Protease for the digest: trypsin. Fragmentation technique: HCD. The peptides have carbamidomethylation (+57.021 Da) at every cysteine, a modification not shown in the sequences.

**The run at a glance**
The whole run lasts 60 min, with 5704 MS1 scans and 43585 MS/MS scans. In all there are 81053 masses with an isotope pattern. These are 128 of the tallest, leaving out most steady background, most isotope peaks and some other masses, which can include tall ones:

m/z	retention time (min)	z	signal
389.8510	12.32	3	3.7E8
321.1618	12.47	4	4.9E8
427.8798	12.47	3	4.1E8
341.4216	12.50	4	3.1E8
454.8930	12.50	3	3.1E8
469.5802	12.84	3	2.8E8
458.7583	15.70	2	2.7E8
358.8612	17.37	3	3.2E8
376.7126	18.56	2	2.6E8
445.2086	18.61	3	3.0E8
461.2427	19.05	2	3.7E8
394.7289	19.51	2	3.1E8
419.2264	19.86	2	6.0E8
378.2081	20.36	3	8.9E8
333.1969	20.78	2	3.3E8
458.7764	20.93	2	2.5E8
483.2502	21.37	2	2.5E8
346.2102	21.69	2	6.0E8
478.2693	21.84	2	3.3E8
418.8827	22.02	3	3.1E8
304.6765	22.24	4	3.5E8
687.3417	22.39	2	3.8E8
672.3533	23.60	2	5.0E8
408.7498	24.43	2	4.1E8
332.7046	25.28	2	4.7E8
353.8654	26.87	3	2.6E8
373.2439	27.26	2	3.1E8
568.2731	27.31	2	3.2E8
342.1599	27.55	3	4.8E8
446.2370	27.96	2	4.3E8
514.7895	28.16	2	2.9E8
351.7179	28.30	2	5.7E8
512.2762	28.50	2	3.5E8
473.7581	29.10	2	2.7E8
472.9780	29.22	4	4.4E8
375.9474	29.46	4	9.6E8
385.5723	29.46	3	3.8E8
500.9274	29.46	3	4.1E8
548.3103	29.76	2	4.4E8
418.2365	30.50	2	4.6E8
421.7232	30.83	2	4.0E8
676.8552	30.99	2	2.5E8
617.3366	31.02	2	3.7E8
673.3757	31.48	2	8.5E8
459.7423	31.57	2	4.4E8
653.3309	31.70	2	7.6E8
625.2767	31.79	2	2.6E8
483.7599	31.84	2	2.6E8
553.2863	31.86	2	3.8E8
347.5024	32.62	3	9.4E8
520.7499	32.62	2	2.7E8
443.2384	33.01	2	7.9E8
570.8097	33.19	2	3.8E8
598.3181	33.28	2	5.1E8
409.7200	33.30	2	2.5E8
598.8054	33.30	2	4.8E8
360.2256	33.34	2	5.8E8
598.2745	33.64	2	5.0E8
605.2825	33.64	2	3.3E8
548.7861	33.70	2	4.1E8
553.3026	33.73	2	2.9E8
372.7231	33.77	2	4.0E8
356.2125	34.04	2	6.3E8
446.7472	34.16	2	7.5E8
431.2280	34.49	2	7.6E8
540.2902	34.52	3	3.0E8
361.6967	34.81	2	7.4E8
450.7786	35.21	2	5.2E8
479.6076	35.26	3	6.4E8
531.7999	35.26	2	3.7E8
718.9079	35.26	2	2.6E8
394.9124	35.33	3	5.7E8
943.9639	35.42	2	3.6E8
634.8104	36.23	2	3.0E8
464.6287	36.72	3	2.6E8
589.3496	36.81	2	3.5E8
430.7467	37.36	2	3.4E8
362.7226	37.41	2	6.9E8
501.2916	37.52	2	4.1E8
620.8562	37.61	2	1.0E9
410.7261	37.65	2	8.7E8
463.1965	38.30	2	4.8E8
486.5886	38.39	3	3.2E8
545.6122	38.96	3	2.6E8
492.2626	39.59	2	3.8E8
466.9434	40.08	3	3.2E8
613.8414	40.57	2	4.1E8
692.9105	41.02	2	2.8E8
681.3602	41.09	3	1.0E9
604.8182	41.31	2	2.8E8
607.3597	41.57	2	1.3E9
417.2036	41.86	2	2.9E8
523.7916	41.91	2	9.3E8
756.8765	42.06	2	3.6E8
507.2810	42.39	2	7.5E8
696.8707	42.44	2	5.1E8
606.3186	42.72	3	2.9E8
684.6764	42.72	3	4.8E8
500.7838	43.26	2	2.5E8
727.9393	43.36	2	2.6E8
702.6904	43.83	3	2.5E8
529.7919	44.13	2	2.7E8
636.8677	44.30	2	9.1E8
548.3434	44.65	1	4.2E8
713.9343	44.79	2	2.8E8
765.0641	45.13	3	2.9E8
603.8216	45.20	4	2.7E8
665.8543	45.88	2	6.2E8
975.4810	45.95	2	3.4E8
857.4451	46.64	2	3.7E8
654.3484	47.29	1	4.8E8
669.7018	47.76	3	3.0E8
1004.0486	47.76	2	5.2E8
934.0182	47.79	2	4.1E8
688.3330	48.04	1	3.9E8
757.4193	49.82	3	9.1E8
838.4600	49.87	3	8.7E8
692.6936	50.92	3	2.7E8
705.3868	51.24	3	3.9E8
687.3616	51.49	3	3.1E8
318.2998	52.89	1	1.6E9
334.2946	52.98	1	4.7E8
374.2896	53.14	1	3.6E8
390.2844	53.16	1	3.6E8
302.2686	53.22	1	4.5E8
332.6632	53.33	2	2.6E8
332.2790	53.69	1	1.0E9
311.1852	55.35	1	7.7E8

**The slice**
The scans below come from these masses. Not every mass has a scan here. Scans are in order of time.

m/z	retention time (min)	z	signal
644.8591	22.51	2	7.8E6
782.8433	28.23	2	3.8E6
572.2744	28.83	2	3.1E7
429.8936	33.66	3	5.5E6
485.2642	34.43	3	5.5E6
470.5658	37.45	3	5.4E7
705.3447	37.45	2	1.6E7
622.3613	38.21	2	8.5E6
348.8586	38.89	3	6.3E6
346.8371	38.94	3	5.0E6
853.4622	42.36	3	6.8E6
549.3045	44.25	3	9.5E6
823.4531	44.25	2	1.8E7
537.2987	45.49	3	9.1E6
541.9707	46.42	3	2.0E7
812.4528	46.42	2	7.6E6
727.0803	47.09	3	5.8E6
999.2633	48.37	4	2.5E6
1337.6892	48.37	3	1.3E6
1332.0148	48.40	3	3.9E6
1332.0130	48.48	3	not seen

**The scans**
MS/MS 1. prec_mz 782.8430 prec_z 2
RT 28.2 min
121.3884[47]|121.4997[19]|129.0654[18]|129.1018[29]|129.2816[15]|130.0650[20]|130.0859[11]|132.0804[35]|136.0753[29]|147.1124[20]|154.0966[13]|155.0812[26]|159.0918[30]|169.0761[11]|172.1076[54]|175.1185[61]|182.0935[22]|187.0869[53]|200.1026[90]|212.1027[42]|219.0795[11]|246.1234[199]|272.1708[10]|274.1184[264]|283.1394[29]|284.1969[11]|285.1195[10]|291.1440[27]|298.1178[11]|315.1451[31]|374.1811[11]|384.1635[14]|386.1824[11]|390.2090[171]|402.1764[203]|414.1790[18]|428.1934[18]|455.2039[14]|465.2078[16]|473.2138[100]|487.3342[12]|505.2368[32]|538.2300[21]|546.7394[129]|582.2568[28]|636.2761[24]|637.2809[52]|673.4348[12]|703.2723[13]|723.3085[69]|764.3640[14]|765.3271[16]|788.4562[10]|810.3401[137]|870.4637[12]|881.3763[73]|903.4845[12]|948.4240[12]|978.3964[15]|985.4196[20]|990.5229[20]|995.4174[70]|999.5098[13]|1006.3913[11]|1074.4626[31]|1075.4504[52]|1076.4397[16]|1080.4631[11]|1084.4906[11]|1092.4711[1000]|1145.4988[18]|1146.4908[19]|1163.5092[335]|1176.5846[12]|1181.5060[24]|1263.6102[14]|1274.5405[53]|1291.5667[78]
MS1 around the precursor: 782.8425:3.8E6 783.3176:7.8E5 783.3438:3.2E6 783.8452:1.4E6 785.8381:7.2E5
Ranked matches: {"SWQAPNASSMDGGTR": 0.99}
Peak assignments: 175.1185 y1; 390.2090 y4; 505.2368 y5; 636.2761 y6; 723.3085 y7; 810.3401 y8; 881.3763 y9; 995.4174 y10; 1092.4711 y11; 546.7394 y11^2+; 1163.5092 y12; 582.2568 y12^2+; 1291.5667 y13; 274.1184 b2; 402.1764 b3; 473.2138 b4; 978.3964 y10-NH3; 1074.4626 y11-H2O; 1075.4504 y11-NH3; 538.2300 y11-NH3^2+; 1145.4988 y12-H2O; 1146.4908 y12-NH3; 1274.5405 y13-NH3; 637.2809 y13-H2O^2+; 384.1635 b3-H2O; 455.2039 b4-H2O; 246.1234 a2; 374.1811 a3; 172.1076 QA-CO internal; 200.1026 QA internal; 212.1027 PN internal; 219.0795 SM internal; 283.1394 APN internal; 315.1451 WQ internal; 386.1824 WQA internal; 159.0918 W immonium

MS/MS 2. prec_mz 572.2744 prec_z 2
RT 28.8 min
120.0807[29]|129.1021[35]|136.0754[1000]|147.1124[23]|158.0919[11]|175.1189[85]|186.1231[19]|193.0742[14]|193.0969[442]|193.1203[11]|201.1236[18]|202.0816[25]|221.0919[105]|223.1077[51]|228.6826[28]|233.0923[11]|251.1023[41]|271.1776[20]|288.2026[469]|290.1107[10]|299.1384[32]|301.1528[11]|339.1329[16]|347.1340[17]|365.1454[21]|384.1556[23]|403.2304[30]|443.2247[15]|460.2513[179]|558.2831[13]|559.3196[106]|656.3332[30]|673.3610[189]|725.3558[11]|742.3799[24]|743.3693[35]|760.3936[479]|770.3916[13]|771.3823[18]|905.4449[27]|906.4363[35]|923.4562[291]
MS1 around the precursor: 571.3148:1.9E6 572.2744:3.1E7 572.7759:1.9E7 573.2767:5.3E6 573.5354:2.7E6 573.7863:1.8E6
Ranked matches: {"GYYSNVGDIR": 0.99}
Peak assignments: 175.1189 y1; 288.2026 y2; 403.2304 y3; 460.2513 y4; 559.3196 y5; 673.3610 y6; 760.3936 y7; 923.4562 y8; 221.0919 b2; 384.1556 b3; 158.0919 y1-NH3; 271.1776 y2-NH3; 443.2247 y4-NH3; 656.3332 y6-NH3; 742.3799 y7-H2O; 743.3693 y7-NH3; 905.4449 y8-H2O; 906.4363 y8-NH3; 193.0969 a2; 202.0816 SN internal; 223.1077 YS-CO internal; 233.0923 YS-H2O internal; 251.1023 YS internal; 301.1528 SNV internal; 347.1340 YSN-H2O internal; 365.1454 YSN internal; 136.0754 Y immonium

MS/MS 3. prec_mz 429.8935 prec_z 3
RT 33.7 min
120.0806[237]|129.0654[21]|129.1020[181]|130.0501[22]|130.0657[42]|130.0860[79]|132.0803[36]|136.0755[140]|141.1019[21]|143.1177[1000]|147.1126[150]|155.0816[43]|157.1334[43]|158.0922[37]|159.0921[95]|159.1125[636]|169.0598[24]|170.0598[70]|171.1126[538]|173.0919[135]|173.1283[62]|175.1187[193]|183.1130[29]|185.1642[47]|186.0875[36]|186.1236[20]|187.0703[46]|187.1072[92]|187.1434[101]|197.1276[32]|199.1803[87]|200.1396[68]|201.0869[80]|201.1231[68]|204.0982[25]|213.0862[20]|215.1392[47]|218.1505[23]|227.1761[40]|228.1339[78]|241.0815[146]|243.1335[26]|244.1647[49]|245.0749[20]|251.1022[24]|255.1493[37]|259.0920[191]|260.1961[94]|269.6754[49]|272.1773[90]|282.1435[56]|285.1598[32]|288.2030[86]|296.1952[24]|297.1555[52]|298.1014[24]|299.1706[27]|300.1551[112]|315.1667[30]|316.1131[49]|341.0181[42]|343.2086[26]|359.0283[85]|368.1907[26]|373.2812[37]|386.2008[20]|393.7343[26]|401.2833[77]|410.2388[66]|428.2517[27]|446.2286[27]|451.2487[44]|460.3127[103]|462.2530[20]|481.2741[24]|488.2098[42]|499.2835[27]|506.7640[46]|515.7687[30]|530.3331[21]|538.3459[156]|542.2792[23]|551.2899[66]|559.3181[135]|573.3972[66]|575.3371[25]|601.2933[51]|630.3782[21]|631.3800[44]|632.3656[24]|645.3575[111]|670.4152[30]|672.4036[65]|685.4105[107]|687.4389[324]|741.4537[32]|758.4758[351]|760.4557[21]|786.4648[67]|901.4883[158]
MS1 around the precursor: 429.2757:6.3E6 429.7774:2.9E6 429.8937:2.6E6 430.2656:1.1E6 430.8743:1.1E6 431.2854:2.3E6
Ranked matches: {"SVAEDTFHIIR": 0.99}
Peak assignments: 175.1187 y1; 288.2030 y2; 401.2833 y3; 538.3459 y4; 269.6754 y4^2+; 685.4105 y5; 343.2086 y5^2+; 786.4648 y6; 393.7343 y6^2+; 901.4883 y7; 451.2487 y7^2+; 515.7687 y8^2+; 551.2899 y9^2+; 187.1072 b2; 158.0922 y1-NH3; 506.7640 y8-H2O^2+; 542.2792 y9-H2O^2+; 159.1125 a2; 282.1435 VAE-H2O internal; 298.1014 AED-H2O internal; 300.1551 VAE internal; 316.1131 AED internal; 120.0806 F immonium

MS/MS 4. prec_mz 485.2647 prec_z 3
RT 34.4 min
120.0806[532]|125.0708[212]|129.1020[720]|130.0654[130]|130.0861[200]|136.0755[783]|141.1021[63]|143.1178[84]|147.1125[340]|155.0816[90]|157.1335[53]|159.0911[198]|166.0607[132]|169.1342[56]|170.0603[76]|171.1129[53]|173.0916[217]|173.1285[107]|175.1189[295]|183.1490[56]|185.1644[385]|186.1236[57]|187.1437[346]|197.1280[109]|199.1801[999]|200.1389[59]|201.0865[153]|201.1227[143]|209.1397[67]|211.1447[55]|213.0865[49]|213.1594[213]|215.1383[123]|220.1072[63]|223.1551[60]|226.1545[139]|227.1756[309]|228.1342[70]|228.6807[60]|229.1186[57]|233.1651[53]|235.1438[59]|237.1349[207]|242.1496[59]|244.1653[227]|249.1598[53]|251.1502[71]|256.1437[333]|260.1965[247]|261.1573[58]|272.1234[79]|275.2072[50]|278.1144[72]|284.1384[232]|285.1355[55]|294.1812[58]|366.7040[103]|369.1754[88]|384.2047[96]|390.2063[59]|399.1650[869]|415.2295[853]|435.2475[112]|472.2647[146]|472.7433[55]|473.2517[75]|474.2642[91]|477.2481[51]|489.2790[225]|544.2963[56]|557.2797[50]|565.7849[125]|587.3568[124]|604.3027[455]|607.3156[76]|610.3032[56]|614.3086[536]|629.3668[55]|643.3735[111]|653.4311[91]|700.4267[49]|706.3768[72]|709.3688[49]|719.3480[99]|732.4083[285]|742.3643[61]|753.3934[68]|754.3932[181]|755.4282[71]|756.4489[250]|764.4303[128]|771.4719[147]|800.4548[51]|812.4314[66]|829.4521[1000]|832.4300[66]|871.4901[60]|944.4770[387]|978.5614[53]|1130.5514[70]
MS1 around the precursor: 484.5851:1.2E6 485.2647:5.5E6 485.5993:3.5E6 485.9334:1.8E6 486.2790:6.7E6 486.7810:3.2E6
Ranked matches: {"ILPWDPKDVNTR": 0.99}
Peak assignments: 175.1189 y1; 390.2063 y3; 489.2790 y4; 604.3027 y5; 732.4083 y6; 366.7040 y6^2+; 829.4521 y7; 415.2295 y7^2+; 944.4770 y8; 472.7433 y8^2+; 1130.5514 y9; 565.7849 y9^2+; 614.3086 y10^2+; 227.1756 b2; 812.4314 y7-NH3; 607.3156 b5-H2O; 199.1801 a2; 399.1650 PWD internal; 159.0911 W immonium

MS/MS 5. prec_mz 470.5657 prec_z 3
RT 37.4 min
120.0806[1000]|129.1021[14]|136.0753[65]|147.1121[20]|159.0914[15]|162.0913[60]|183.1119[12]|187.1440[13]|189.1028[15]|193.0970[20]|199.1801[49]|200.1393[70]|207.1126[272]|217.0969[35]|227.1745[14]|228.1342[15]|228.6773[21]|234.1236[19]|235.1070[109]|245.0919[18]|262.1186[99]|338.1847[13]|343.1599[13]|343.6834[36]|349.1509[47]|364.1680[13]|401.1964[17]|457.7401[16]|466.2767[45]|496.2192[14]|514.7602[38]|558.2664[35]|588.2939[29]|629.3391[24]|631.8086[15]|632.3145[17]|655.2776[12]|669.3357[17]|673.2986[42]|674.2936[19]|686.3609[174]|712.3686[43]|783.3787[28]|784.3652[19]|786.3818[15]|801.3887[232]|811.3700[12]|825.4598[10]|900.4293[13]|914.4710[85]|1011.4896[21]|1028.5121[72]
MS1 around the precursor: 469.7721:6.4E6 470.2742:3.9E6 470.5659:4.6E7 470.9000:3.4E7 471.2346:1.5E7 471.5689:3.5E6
Ranked matches: {"FSFNIDGYYRK": 0.99}
Peak assignments: 147.1121 y1; 466.2767 y3; 629.3391 y4; 686.3609 y5; 343.6834 y5^2+; 801.3887 y6; 401.1964 y6^2+; 914.4710 y7; 457.7401 y7^2+; 1028.5121 y8; 514.7602 y8^2+; 588.2939 y9^2+; 631.8086 y10^2+; 235.1070 b2; 496.2192 b4; 129.1021 y1-H2O; 669.3357 y5-NH3; 783.3787 y6-H2O; 784.3652 y6-NH3; 1011.4896 y8-NH3; 217.0969 b2-H2O; 364.1680 b3-H2O; 207.1126 a2; 200.1393 NI-CO internal; 228.1342 NI internal; 234.1236 FN-CO internal; 262.1186 FN internal; 343.1599 NID internal; 349.1509 SFN internal; 120.0806 F immonium; 136.0753 Y immonium; 632.3145 y10^2+ iso1

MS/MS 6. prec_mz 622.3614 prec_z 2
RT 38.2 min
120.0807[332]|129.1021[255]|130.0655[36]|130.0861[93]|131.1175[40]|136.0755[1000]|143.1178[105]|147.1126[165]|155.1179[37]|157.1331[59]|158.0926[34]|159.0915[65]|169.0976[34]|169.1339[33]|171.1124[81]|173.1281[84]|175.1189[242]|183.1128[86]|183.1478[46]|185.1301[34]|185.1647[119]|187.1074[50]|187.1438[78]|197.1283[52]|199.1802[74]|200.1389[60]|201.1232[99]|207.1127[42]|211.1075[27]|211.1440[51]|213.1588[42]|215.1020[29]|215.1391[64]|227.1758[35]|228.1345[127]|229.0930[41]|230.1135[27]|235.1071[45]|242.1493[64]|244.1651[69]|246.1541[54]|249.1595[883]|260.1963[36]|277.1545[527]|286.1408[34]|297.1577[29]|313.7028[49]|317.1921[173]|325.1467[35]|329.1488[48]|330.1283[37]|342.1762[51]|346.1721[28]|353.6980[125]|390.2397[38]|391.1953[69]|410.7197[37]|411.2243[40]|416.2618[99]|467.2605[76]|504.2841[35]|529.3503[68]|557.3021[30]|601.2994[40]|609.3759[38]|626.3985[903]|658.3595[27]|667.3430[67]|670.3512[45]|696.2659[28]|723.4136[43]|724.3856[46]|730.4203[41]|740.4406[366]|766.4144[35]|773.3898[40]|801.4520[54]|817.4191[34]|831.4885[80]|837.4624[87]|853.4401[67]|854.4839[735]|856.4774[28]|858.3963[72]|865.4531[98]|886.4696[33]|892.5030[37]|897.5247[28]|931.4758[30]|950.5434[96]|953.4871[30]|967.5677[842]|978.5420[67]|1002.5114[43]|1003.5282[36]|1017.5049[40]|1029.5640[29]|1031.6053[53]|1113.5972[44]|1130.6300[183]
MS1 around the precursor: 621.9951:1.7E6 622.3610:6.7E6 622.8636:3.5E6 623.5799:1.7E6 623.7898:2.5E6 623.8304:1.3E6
Ranked matches: {"IYLNNPLVAAR": 0.99}
Peak assignments: 175.1189 y1; 246.1541 y2; 317.1921 y3; 416.2618 y4; 529.3503 y5; 626.3985 y6; 313.7028 y6^2+; 740.4406 y7; 854.4839 y8; 967.5677 y9; 1130.6300 y10; 277.1545 b2; 390.2397 b3; 504.2841 b4; 158.0926 y1-NH3; 609.3759 y6-NH3; 723.4136 y7-NH3; 837.4624 y8-NH3; 950.5434 y9-NH3; 1113.5972 y10-NH3; 557.3021 y10-NH3^2+; 601.2994 b5-NH3; 249.1595 a2; 143.1178 VA-CO internal; 171.1124 VA internal; 183.1478 PL-CO internal; 185.1647 LV-CO internal; 200.1389 LN-CO internal; 211.1440 PL internal; 213.1588 LV internal; 228.1345 LN internal; 229.0930 NN internal; 242.1493 VAA internal; 342.1762 LNN internal; 391.1953 YLN internal; 136.0755 Y immonium

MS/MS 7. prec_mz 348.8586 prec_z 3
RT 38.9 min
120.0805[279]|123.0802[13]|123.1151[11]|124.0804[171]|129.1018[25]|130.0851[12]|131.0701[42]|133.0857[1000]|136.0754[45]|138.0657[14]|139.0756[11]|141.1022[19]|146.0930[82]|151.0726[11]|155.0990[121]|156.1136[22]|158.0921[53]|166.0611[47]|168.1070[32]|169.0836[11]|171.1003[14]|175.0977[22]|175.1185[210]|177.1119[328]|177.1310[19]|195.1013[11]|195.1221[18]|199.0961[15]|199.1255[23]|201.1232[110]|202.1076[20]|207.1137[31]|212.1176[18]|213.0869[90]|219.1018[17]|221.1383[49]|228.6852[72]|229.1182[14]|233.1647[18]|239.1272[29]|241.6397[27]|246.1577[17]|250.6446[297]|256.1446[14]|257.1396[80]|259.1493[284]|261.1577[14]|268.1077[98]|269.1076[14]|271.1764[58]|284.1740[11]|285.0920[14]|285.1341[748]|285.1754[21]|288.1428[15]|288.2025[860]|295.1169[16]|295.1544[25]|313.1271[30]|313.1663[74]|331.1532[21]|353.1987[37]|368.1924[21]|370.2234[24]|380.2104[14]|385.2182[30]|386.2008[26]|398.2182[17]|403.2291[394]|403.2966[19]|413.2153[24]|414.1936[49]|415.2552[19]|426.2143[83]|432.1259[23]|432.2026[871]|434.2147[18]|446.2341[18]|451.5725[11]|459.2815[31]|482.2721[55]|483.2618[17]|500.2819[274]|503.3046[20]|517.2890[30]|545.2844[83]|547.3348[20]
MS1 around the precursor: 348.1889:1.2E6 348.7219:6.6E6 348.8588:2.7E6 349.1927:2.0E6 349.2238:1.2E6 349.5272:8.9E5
Ranked matches: {"FHFLPDLR": 0.99}
Peak assignments: 175.1185 y1; 288.2025 y2; 403.2291 y3; 500.2819 y4; 250.6446 y4^2+; 285.1341 b2; 432.2026 b3; 545.2844 b4; 158.0921 y1-NH3; 271.1764 y2-NH3; 385.2182 y3-H2O; 386.2008 y3-NH3; 482.2721 y4-H2O; 241.6397 y4-H2O^2+; 414.1936 b3-H2O; 257.1396 a2; 517.2890 a4; 201.1232 DL-CO internal; 213.0869 PD internal; 229.1182 DL internal; 233.1647 FL-CO internal; 261.1577 FL internal; 398.2182 HFL internal; 120.0805 F immonium

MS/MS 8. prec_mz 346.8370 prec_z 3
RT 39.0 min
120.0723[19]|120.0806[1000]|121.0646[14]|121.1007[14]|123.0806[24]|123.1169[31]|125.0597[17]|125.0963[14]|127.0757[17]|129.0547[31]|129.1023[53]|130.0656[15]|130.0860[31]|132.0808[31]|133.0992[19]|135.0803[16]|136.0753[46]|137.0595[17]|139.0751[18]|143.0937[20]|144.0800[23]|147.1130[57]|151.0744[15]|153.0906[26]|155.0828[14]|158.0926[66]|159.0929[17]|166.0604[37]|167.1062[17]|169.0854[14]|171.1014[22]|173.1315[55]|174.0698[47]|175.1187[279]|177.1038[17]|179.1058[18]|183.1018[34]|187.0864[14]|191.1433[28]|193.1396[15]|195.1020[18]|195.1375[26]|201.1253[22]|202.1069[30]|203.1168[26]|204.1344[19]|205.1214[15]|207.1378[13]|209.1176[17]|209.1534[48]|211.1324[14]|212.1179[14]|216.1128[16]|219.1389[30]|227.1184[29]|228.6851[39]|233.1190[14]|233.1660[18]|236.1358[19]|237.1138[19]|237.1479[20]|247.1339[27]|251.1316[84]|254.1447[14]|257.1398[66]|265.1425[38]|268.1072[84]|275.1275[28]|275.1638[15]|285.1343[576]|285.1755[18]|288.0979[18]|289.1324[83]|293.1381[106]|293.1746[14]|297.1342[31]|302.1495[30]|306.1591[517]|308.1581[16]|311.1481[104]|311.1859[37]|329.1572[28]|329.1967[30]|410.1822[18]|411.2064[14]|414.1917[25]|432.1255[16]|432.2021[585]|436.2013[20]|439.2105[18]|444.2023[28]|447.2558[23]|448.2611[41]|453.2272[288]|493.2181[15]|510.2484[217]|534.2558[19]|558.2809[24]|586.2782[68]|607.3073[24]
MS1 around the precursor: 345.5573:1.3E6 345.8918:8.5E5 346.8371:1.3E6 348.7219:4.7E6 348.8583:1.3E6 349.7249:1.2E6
Ranked matches: {"FHFPGFMR": 0.99}
Peak assignments: 175.1187 y1; 306.1591 y2; 453.2272 y3; 227.1184 y3^2+; 510.2484 y4; 607.3073 y5; 285.1343 b2; 432.2021 b3; 586.2782 b5; 158.0926 y1-NH3; 289.1324 y2-NH3; 436.2013 y3-NH3; 493.2181 y4-NH3; 414.1917 b3-H2O; 257.1398 a2; 558.2809 a5; 155.0828 PG internal; 302.1495 FPG internal; 439.2105 HFPG internal; 120.0806 F immonium

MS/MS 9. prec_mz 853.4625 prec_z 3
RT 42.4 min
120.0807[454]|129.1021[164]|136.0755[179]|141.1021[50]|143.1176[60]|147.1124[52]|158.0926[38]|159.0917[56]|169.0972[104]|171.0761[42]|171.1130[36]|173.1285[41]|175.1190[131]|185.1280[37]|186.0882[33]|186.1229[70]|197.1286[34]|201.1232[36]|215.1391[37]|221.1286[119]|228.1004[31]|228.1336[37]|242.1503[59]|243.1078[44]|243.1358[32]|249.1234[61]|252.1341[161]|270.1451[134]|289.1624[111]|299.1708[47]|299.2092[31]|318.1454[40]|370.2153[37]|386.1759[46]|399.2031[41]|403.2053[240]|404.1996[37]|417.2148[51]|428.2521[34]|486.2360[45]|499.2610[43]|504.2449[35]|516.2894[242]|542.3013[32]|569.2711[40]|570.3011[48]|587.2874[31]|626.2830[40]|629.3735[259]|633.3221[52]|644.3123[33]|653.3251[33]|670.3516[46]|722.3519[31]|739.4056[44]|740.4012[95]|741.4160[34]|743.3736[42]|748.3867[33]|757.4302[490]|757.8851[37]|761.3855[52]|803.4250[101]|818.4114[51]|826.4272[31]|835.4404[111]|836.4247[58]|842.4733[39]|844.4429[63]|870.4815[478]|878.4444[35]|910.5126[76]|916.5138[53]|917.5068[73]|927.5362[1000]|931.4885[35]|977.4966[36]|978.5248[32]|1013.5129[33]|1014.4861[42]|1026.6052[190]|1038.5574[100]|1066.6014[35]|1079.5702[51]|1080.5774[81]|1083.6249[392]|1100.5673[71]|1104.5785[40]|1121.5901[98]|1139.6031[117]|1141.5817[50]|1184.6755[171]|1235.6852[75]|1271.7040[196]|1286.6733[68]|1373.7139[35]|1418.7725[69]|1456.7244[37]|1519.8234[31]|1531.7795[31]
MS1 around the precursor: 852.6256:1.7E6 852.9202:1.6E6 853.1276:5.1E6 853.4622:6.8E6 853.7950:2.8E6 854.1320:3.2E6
Ranked matches: {"GKLENQSLPATFSTGVGIQLLNNR with an M+1 precursor": 0.99}
Peak assignments: 175.1190 y1; 289.1624 y2; 403.2053 y3; 516.2894 y4; 629.3735 y5; 757.4302 y6; 927.5362 y8; 1026.6052 y9; 1083.6249 y10; 1184.6755 y11; 1271.7040 y12; 1418.7725 y13; 1519.8234 y14; 186.1229 b2; 299.2092 b3; 428.2521 b4; 542.3013 b5; 670.3516 b6; 1038.5574 b10; 1139.6031 b11; 570.3011 b11^2+; 1286.6733 b12; 1373.7139 b13; 1531.7795 b15; 844.4429 b17^2+; 158.0926 y1-NH3; 386.1759 y3-NH3; 499.2610 y4-NH3; 740.4012 y6-NH3; 910.5126 y8-NH3; 1066.6014 y10-NH3; 169.0972 b2-NH3; 141.1021 b3-H2O^2+; 653.3251 b6-NH3; 1121.5901 b11-H2O; 1456.7244 b14-H2O; 757.8851 b15-NH3^2+; 835.4404 b17-H2O^2+; 143.1176 GI-CO internal; 171.1130 GI internal; 173.1285 SL-CO internal; 201.1232 SL internal; 215.1391 LE-CO internal; 221.1286 TF-CO internal; 228.1336 LN internal; 242.1503 IQ internal; 243.1078 NQ internal; 243.1358 LE internal; 249.1234 TF internal; 252.1341 PAT-H2O internal; 270.1451 PAT internal; 299.1708 GIQ internal; 417.2148 PATF internal; 504.2449 PATFS internal; 120.0807 F immonium

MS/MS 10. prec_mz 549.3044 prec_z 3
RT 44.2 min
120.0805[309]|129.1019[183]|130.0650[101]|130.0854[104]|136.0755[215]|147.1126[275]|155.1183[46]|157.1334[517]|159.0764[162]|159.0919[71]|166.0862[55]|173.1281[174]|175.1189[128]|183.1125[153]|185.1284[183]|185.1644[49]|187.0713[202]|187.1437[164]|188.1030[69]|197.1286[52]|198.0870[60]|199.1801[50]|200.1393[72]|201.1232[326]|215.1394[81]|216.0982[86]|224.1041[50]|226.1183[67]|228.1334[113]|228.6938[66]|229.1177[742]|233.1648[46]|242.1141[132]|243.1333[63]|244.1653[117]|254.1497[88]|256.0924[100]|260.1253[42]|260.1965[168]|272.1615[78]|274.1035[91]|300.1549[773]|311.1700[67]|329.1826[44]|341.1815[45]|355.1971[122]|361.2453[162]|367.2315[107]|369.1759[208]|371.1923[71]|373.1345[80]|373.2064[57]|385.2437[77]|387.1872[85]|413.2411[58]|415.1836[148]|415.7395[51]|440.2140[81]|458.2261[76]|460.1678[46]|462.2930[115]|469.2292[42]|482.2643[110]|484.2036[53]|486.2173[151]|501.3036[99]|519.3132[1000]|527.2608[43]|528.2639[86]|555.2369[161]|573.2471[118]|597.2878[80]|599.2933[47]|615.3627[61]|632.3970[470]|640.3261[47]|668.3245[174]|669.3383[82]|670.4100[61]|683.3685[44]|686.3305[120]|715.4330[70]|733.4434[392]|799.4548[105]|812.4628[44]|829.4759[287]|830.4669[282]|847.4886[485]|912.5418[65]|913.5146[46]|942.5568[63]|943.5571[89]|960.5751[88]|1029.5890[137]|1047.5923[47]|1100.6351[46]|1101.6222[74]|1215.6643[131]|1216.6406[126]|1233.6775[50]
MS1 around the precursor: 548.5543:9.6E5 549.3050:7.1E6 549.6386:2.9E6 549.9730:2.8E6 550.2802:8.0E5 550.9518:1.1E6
Ranked matches: {"IDAIDASLNTIGTTLK": 0.99}
Peak assignments: 147.1126 y1; 260.1965 y2; 361.2453 y3; 462.2930 y4; 519.3132 y5; 632.3970 y6; 733.4434 y7; 367.2315 y7^2+; 847.4886 y8; 960.5751 y9; 1047.5923 y10; 1233.6775 y12; 229.1177 b2; 300.1549 b3; 413.2411 b4; 528.2639 b5; 599.2933 b6; 686.3305 b7; 129.1019 y1-H2O; 130.0854 y1-NH3; 501.3036 y5-H2O; 615.3627 y6-NH3; 715.4330 y7-H2O; 829.4759 y8-H2O; 830.4669 y8-NH3; 415.7395 y8-NH3^2+; 942.5568 y9-H2O; 943.5571 y9-NH3; 1029.5890 y10-H2O; 1100.6351 y11-H2O; 1101.6222 y11-NH3; 1215.6643 y12-H2O; 1216.6406 y12-NH3; 668.3245 b7-H2O; 201.1232 a2; 272.1615 a3; 385.2437 a4; 157.1334 AI-CO internal; 159.0764 AS internal; 185.1284 AI internal; 187.0713 DA internal; 187.1437 TI-CO internal; 188.1030 NT-CO internal; 197.1286 TI-H2O internal; 198.0870 NT-H2O internal; 200.1393 LN-CO internal; 215.1394 TI internal; 216.0982 NT internal; 228.1334 LN internal; 242.1141 GTT-H2O internal; 256.0924 DAS-H2O internal; 260.1253 GTT internal; 274.1035 DAS internal; 311.1700 LNT-H2O internal; 329.1826 LNT internal; 371.1923 AIDA internal; 373.2064 TIGT internal; 387.1872 IDAS internal; 415.1836 DAID internal

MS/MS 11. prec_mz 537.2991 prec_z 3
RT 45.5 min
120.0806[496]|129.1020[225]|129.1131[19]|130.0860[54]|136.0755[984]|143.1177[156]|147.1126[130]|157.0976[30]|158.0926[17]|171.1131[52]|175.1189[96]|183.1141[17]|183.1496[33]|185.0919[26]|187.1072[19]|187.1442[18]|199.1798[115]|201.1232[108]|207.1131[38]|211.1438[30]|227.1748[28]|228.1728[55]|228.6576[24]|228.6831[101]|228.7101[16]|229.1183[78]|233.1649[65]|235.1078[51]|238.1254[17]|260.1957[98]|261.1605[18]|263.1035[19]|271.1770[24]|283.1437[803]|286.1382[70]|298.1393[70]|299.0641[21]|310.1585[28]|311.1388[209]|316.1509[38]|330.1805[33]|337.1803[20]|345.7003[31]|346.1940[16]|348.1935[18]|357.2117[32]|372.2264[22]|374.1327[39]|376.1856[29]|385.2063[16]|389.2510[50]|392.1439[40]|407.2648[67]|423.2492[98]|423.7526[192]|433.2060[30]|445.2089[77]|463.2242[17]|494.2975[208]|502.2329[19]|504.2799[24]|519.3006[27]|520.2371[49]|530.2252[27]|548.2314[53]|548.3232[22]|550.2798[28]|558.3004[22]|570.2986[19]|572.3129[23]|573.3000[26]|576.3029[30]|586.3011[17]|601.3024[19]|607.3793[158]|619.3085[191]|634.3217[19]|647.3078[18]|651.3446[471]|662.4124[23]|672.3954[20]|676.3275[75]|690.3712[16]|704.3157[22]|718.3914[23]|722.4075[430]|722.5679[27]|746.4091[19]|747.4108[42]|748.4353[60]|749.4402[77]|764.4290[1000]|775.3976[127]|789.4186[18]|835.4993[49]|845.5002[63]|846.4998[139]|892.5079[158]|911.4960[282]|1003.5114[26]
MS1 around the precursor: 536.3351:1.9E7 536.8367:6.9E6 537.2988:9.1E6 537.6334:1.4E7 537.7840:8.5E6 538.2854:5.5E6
Ranked matches: {"VKEFDVGLDLSFLK": 0.99}
Peak assignments: 147.1126 y1; 260.1957 y2; 407.2648 y3; 494.2975 y4; 607.3793 y5; 722.4075 y6; 835.4993 y7; 892.5079 y8; 228.1728 b2; 357.2117 b3; 504.2799 b4; 619.3085 b5; 310.1585 b5^2+; 775.3976 b7; 1003.5114 b9; 129.1020 y1-H2O; 130.0860 y1-NH3; 389.2510 y3-H2O; 211.1438 b2-NH3; 601.3024 b5-H2O; 550.2798 b10-NH3^2+; 286.1382 GLD internal; 298.1393 DLS-H2O internal; 316.1509 DLS internal; 330.1805 LSF-H2O internal; 348.1935 LSF internal; 374.1327 EFD-H2O internal; 385.2063 DVGL internal; 392.1439 EFD internal; 520.2371 KEFD internal; 120.0806 F immonium

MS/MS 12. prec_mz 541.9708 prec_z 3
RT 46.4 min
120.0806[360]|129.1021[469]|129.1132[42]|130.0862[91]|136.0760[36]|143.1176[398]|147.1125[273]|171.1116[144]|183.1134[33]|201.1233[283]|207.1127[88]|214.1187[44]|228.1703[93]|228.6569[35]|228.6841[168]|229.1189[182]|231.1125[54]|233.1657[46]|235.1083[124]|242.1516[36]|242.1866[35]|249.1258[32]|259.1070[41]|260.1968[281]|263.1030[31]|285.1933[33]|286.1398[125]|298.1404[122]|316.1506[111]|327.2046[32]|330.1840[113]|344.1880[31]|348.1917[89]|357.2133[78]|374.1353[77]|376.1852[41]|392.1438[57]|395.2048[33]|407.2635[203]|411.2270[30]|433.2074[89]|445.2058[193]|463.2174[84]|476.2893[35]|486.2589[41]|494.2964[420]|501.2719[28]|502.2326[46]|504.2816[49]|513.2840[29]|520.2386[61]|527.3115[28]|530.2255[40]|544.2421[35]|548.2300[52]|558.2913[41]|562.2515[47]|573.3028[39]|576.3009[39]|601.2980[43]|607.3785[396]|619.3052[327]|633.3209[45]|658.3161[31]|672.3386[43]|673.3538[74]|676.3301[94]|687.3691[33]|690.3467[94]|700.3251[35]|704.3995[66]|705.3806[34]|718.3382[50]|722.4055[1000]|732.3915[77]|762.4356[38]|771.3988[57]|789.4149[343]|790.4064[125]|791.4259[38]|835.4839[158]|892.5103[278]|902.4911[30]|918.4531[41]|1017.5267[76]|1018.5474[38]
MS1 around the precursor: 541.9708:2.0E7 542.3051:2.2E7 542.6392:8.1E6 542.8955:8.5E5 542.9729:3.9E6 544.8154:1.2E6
Ranked matches: {"VKEFDLGLDLSFLK": 0.99}
Peak assignments: 147.1125 y1; 260.1968 y2; 407.2635 y3; 494.2964 y4; 607.3785 y5; 722.4055 y6; 835.4839 y7; 892.5103 y8; 228.1703 b2; 357.2133 b3; 504.2816 b4; 619.3052 b5; 732.3915 b6; 789.4149 b7; 395.2048 b7^2+; 902.4911 b8; 1017.5267 b9; 129.1021 y1-H2O; 130.0862 y1-NH3; 242.1866 y2-H2O; 476.2893 y4-H2O; 704.3995 y6-H2O; 705.3806 y6-NH3; 690.3467 y12-NH3^2+; 601.2980 b5-H2O; 771.3988 b7-H2O; 143.1176 LG-CO internal; 171.1116 LG internal; 183.1134 LS-H2O internal; 201.1233 LS internal; 207.1127 SF-CO internal; 229.1189 DL internal; 235.1083 SF internal; 263.1030 FD internal; 286.1398 DLG internal; 298.1404 DLS-H2O internal; 316.1506 DLS internal; 348.1917 LSF internal; 374.1353 EFD-H2O internal; 376.1852 FDL internal; 392.1438 EFD internal; 433.2074 FDLG internal; 463.2174 DLSF internal; 520.2386 KEFD internal; 120.0806 F immonium

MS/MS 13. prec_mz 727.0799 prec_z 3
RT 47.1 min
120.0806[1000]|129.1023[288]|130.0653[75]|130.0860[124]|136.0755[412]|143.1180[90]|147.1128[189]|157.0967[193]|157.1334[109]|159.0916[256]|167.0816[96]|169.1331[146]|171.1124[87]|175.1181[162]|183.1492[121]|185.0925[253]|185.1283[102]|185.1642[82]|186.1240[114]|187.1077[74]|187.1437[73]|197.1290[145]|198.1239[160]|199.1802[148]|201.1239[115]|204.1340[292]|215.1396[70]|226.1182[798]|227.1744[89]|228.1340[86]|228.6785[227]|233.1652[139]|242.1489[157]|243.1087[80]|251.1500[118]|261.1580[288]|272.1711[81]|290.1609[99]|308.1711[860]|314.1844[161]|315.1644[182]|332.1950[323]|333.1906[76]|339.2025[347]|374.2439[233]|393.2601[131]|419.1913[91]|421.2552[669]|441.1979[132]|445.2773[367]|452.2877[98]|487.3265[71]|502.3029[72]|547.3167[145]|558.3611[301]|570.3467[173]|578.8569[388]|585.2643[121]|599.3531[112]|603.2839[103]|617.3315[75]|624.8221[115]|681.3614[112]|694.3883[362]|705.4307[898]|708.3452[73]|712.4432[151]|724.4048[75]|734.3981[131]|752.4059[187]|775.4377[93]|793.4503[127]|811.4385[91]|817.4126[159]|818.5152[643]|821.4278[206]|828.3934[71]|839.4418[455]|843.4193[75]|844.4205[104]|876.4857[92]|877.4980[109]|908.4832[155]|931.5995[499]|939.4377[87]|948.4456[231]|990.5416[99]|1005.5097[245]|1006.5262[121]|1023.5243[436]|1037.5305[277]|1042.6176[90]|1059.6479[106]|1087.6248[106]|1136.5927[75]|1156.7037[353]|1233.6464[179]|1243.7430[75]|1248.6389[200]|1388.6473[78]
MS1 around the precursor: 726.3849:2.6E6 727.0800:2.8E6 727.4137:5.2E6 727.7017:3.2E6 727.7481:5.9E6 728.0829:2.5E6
Ranked matches: {"GLHLPSFSPSPQLIFIIQGK": 0.99}
Peak assignments: 147.1128 y1; 204.1340 y2; 332.1950 y3; 445.2773 y4; 558.3611 y5; 705.4307 y6; 818.5152 y7; 931.5995 y8; 1059.6479 y9; 1156.7037 y10; 578.8569 y10^2+; 1243.7430 y11; 171.1124 b2; 308.1711 b3; 421.2552 b4; 752.4059 b7; 839.4418 b8; 1023.5243 b10; 1248.6389 b12; 624.8221 b12^2+; 681.3614 b13^2+; 811.4385 b15^2+; 129.1023 y1-H2O; 130.0860 y1-NH3; 186.1240 y2-H2O; 187.1077 y2-NH3; 314.1844 y3-H2O; 315.1644 y3-NH3; 1042.6176 y9-NH3; 570.3467 y10-NH3^2+; 290.1609 b3-H2O; 734.3981 b7-H2O; 821.4278 b8-H2O; 1005.5097 b10-H2O; 143.1180 a2; 393.2601 a4; 157.0967 PS-CO internal; 167.0816 PS-H2O internal; 185.0925 PS internal; 198.1239 PQ-CO internal; 199.1802 LI-CO internal; 226.1182 PQ internal; 227.1744 LI internal; 233.1652 IF-CO internal; 242.1489 QL internal; 251.1500 LH internal; 261.1580 IF internal; 339.2025 PQL internal; 374.2439 LIF internal; 419.1913 PSFS internal; 452.2877 PQLI internal; 487.3265 LIFI internal; 502.3029 QLIF internal; 599.3531 PQLIF internal; 712.4432 PQLIFI internal; 120.0806 F immonium

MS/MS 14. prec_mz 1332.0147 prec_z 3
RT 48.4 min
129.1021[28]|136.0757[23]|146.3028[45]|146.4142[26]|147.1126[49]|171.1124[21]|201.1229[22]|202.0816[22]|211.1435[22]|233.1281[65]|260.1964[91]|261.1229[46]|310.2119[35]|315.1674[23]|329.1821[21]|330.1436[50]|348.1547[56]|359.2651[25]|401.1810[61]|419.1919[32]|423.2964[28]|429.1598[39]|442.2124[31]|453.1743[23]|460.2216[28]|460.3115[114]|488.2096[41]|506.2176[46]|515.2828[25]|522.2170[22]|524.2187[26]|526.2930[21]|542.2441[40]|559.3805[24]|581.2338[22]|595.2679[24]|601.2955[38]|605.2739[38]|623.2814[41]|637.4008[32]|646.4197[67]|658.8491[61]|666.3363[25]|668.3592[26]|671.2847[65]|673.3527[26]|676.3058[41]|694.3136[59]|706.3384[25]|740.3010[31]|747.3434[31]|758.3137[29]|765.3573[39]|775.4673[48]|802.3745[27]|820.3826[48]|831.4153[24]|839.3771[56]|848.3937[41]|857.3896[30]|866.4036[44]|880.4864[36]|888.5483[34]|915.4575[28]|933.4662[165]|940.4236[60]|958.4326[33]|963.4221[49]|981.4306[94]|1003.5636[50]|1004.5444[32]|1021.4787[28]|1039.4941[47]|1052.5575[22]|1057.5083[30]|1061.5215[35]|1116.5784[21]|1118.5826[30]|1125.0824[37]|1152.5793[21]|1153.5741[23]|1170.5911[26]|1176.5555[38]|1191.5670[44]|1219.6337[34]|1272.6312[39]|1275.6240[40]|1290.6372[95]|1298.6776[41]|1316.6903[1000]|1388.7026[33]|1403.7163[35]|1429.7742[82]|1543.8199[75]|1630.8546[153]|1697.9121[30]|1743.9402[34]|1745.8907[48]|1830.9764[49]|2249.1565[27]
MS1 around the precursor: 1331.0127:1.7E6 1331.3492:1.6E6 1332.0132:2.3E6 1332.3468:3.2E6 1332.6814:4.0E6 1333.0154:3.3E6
Ranked matches: {"GIASMYAATDPLVIVDGAPYSASLSNIPTDDIESVTVLK": 0.99}
Peak assignments: 147.1126 y1; 260.1964 y2; 359.2651 y3; 460.3115 y4; 559.3805 y5; 646.4197 y6; 888.5483 y8; 1003.5636 y9; 1118.5826 y10; 1219.6337 y11; 1316.6903 y12; 658.8491 y12^2+; 1429.7742 y13; 1543.8199 y14; 1630.8546 y15; 1743.9402 y16; 1830.9764 y17; 2249.1565 y21; 1125.0824 y21^2+; 171.1124 b2; 329.1821 b4; 460.2216 b5; 623.2814 b6; 694.3136 b7; 765.3573 b8; 866.4036 b9; 981.4306 b10; 1191.5670 b12; 1290.6372 b13; 1403.7163 b14; 1745.8907 b18; 129.1021 y1-H2O; 1298.6776 y12-H2O; 1116.5784 y21-NH3^2+; 442.2124 b5-H2O; 605.2739 b6-H2O; 676.3058 b7-H2O; 747.3434 b8-H2O; 848.3937 b9-H2O; 963.4221 b10-H2O; 1272.6312 b13-H2O; 201.1229 SL internal; 202.0816 SN internal; 211.1435 PL internal; 233.1281 PY-CO internal; 261.1229 PY internal; 310.2119 PLV internal; 315.1674 LSN internal; 330.1436 PYS-H2O internal; 348.1547 PYS internal; 419.1919 APYS internal; 423.2964 PLVI internal; 429.1598 PTDD internal; 542.2441 PTDDI internal; 671.2847 PTDDIE internal; 136.0757 Y immonium

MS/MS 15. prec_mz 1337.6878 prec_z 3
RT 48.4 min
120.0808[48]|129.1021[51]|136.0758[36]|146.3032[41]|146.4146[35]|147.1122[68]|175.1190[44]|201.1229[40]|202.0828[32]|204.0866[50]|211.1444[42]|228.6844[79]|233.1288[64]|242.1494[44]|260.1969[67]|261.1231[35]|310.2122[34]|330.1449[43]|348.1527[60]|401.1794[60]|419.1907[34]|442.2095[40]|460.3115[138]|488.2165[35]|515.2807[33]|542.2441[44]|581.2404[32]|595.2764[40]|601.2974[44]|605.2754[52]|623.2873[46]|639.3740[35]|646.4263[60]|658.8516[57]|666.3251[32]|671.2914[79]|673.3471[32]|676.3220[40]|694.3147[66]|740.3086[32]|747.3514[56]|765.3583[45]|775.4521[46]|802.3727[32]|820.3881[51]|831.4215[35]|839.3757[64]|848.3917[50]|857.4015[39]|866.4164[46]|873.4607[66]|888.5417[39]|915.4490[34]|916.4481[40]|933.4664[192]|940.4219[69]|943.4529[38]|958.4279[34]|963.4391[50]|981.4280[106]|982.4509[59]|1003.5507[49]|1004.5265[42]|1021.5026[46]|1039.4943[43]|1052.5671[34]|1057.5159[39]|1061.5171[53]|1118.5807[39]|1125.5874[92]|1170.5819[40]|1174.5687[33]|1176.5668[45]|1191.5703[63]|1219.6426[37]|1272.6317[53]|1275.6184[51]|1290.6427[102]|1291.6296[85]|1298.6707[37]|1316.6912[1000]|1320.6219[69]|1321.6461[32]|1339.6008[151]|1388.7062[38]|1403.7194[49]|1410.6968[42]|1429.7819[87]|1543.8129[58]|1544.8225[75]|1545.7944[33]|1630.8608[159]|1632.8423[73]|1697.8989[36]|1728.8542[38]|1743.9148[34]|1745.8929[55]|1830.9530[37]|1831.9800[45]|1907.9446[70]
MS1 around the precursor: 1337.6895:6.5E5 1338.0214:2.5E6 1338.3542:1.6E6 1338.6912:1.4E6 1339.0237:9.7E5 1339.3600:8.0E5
Ranked matches: {"GIASMYAATDPLVIVDGAP[Oxidation]YSASLSNIPTDDIESVTVLK with an M+1 precursor": 0.90}
Peak assignments: 147.1122 y1; 260.1969 y2; 460.3115 y4; 646.4263 y6; 775.4521 y7; 888.5417 y8; 1003.5507 y9; 1118.5807 y10; 1219.6426 y11; 1316.6912 y12; 658.8516 y12^2+; 1429.7819 y13; 1543.8129 y14; 1630.8608 y15; 1743.9148 y16; 1830.9530 y17; 242.1494 b3; 623.2873 b6; 694.3147 b7; 765.3583 b8; 866.4164 b9; 981.4280 b10; 1191.5703 b12; 1290.6427 b13; 1403.7194 b14; 1745.8929 b18; 129.1021 y1-H2O; 1298.6707 y12-H2O; 442.2095 b5-H2O; 605.2754 b6-H2O; 676.3220 b7-H2O; 747.3514 b8-H2O; 848.3917 b9-H2O; 963.4391 b10-H2O; 1272.6317 b13-H2O; 666.3251 a7; 201.1229 SL internal; 202.0828 SN internal; 211.1444 PL internal; 310.2122 PLV internal; 348.1527 AP[Oxidation]Y internal; 542.2441 PTDDI internal; 671.2914 PTDDIE internal; 136.0758 Y immonium; 1544.8225 y14 iso1

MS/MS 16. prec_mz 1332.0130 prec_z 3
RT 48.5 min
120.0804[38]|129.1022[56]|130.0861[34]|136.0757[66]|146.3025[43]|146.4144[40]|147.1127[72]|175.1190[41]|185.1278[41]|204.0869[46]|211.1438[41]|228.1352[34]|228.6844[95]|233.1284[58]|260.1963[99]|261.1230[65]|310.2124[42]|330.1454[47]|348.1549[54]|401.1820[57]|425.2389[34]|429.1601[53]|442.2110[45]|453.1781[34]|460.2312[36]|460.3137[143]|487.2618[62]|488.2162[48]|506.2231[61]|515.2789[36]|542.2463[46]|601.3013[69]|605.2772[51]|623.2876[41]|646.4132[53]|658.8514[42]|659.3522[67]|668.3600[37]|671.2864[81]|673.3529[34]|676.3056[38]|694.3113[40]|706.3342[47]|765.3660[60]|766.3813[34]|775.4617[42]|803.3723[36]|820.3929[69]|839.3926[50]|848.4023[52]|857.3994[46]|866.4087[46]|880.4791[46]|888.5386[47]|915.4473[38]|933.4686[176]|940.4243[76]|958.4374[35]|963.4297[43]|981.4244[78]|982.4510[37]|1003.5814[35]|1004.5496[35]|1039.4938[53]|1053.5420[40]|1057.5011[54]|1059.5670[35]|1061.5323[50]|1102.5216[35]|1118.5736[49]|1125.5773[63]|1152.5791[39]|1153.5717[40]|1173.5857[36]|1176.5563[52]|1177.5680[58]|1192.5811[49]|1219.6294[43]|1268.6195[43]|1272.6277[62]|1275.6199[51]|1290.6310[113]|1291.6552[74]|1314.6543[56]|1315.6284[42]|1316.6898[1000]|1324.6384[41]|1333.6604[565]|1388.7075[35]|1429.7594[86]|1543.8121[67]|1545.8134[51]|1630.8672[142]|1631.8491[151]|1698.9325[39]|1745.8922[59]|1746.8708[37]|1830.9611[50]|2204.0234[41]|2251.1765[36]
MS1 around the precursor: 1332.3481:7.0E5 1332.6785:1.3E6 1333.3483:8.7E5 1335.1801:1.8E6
The same precursor as scan 14 and at about the same time. Shared peaks include scan 14's y10, y11, y12, y12^2+, y13, y14, y15 and y17.
Ranked matches: {"GIASMYAATDPLVIVDGAPYSASLSNIPTDDIESVTVLK": 0.99}
Peak assignments: 147.1127 y1; 260.1963 y2; 460.3137 y4; 646.4132 y6; 775.4617 y7; 888.5386 y8; 1003.5814 y9; 1118.5736 y10; 1219.6294 y11; 1316.6898 y12; 658.8514 y12^2+; 1429.7594 y13; 1543.8121 y14; 1630.8672 y15; 1830.9611 y17; 460.2312 b5; 623.2876 b6; 694.3113 b7; 765.3660 b8; 866.4087 b9; 981.4244 b10; 1290.6310 b13; 1745.8922 b18; 129.1022 y1-H2O; 130.0861 y1-NH3; 442.2110 b5-H2O; 605.2772 b6-H2O; 676.3056 b7-H2O; 848.4023 b9-H2O; 963.4297 b10-H2O; 1272.6277 b13-H2O; 185.1278 IA internal; 211.1438 PL internal; 228.1352 NI internal; 233.1284 PY-CO internal; 261.1230 PY internal; 310.2124 PLV internal; 330.1454 PYS-H2O internal; 348.1549 PYS internal; 425.2389 DPLV internal; 429.1601 PTDD internal; 453.1781 ASMY internal; 506.2231 PYSAS internal; 542.2463 PTDDI internal; 671.2864 PTDDIE internal; 136.0757 Y immonium

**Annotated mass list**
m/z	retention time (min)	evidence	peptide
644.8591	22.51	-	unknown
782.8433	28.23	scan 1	SWQAPNASSMDGGTR
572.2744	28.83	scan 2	GYYSNVGDIR
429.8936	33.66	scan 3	SVAEDTFHIIR
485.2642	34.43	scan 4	ILPWDPKDVNTR
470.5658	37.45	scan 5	FSFNIDGYYRK
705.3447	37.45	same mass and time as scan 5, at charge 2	FSFNIDGYYRK
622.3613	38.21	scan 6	IYLNNPLVAAR
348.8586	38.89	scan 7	FHFLPDLR
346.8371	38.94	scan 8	FHFPGFMR
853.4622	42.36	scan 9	GKLENQSLPATFSTGVGIQLLNNR with an M+1 precursor
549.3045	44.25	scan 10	IDAIDASLNTIGTTLK
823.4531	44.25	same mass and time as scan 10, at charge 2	IDAIDASLNTIGTTLK
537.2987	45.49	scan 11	VKEFDVGLDLSFLK
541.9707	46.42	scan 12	VKEFDLGLDLSFLK
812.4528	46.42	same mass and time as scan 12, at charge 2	VKEFDLGLDLSFLK
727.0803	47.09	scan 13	GLHLPSFSPSPQLIFIIQGK
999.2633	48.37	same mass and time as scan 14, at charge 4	GIASMYAATDPLVIVDGAPYSASLSNIPTDDIESVTVLK
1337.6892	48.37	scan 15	GIASMYAATDPLVIVDGAP[Oxidation]YSASLSNIPTDDIESVTVLK with an M+1 precursor
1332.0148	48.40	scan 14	GIASMYAATDPLVIVDGAPYSASLSNIPTDDIESVTVLK
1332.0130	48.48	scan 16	GIASMYAATDPLVIVDGAPYSASLSNIPTDDIESVTVLK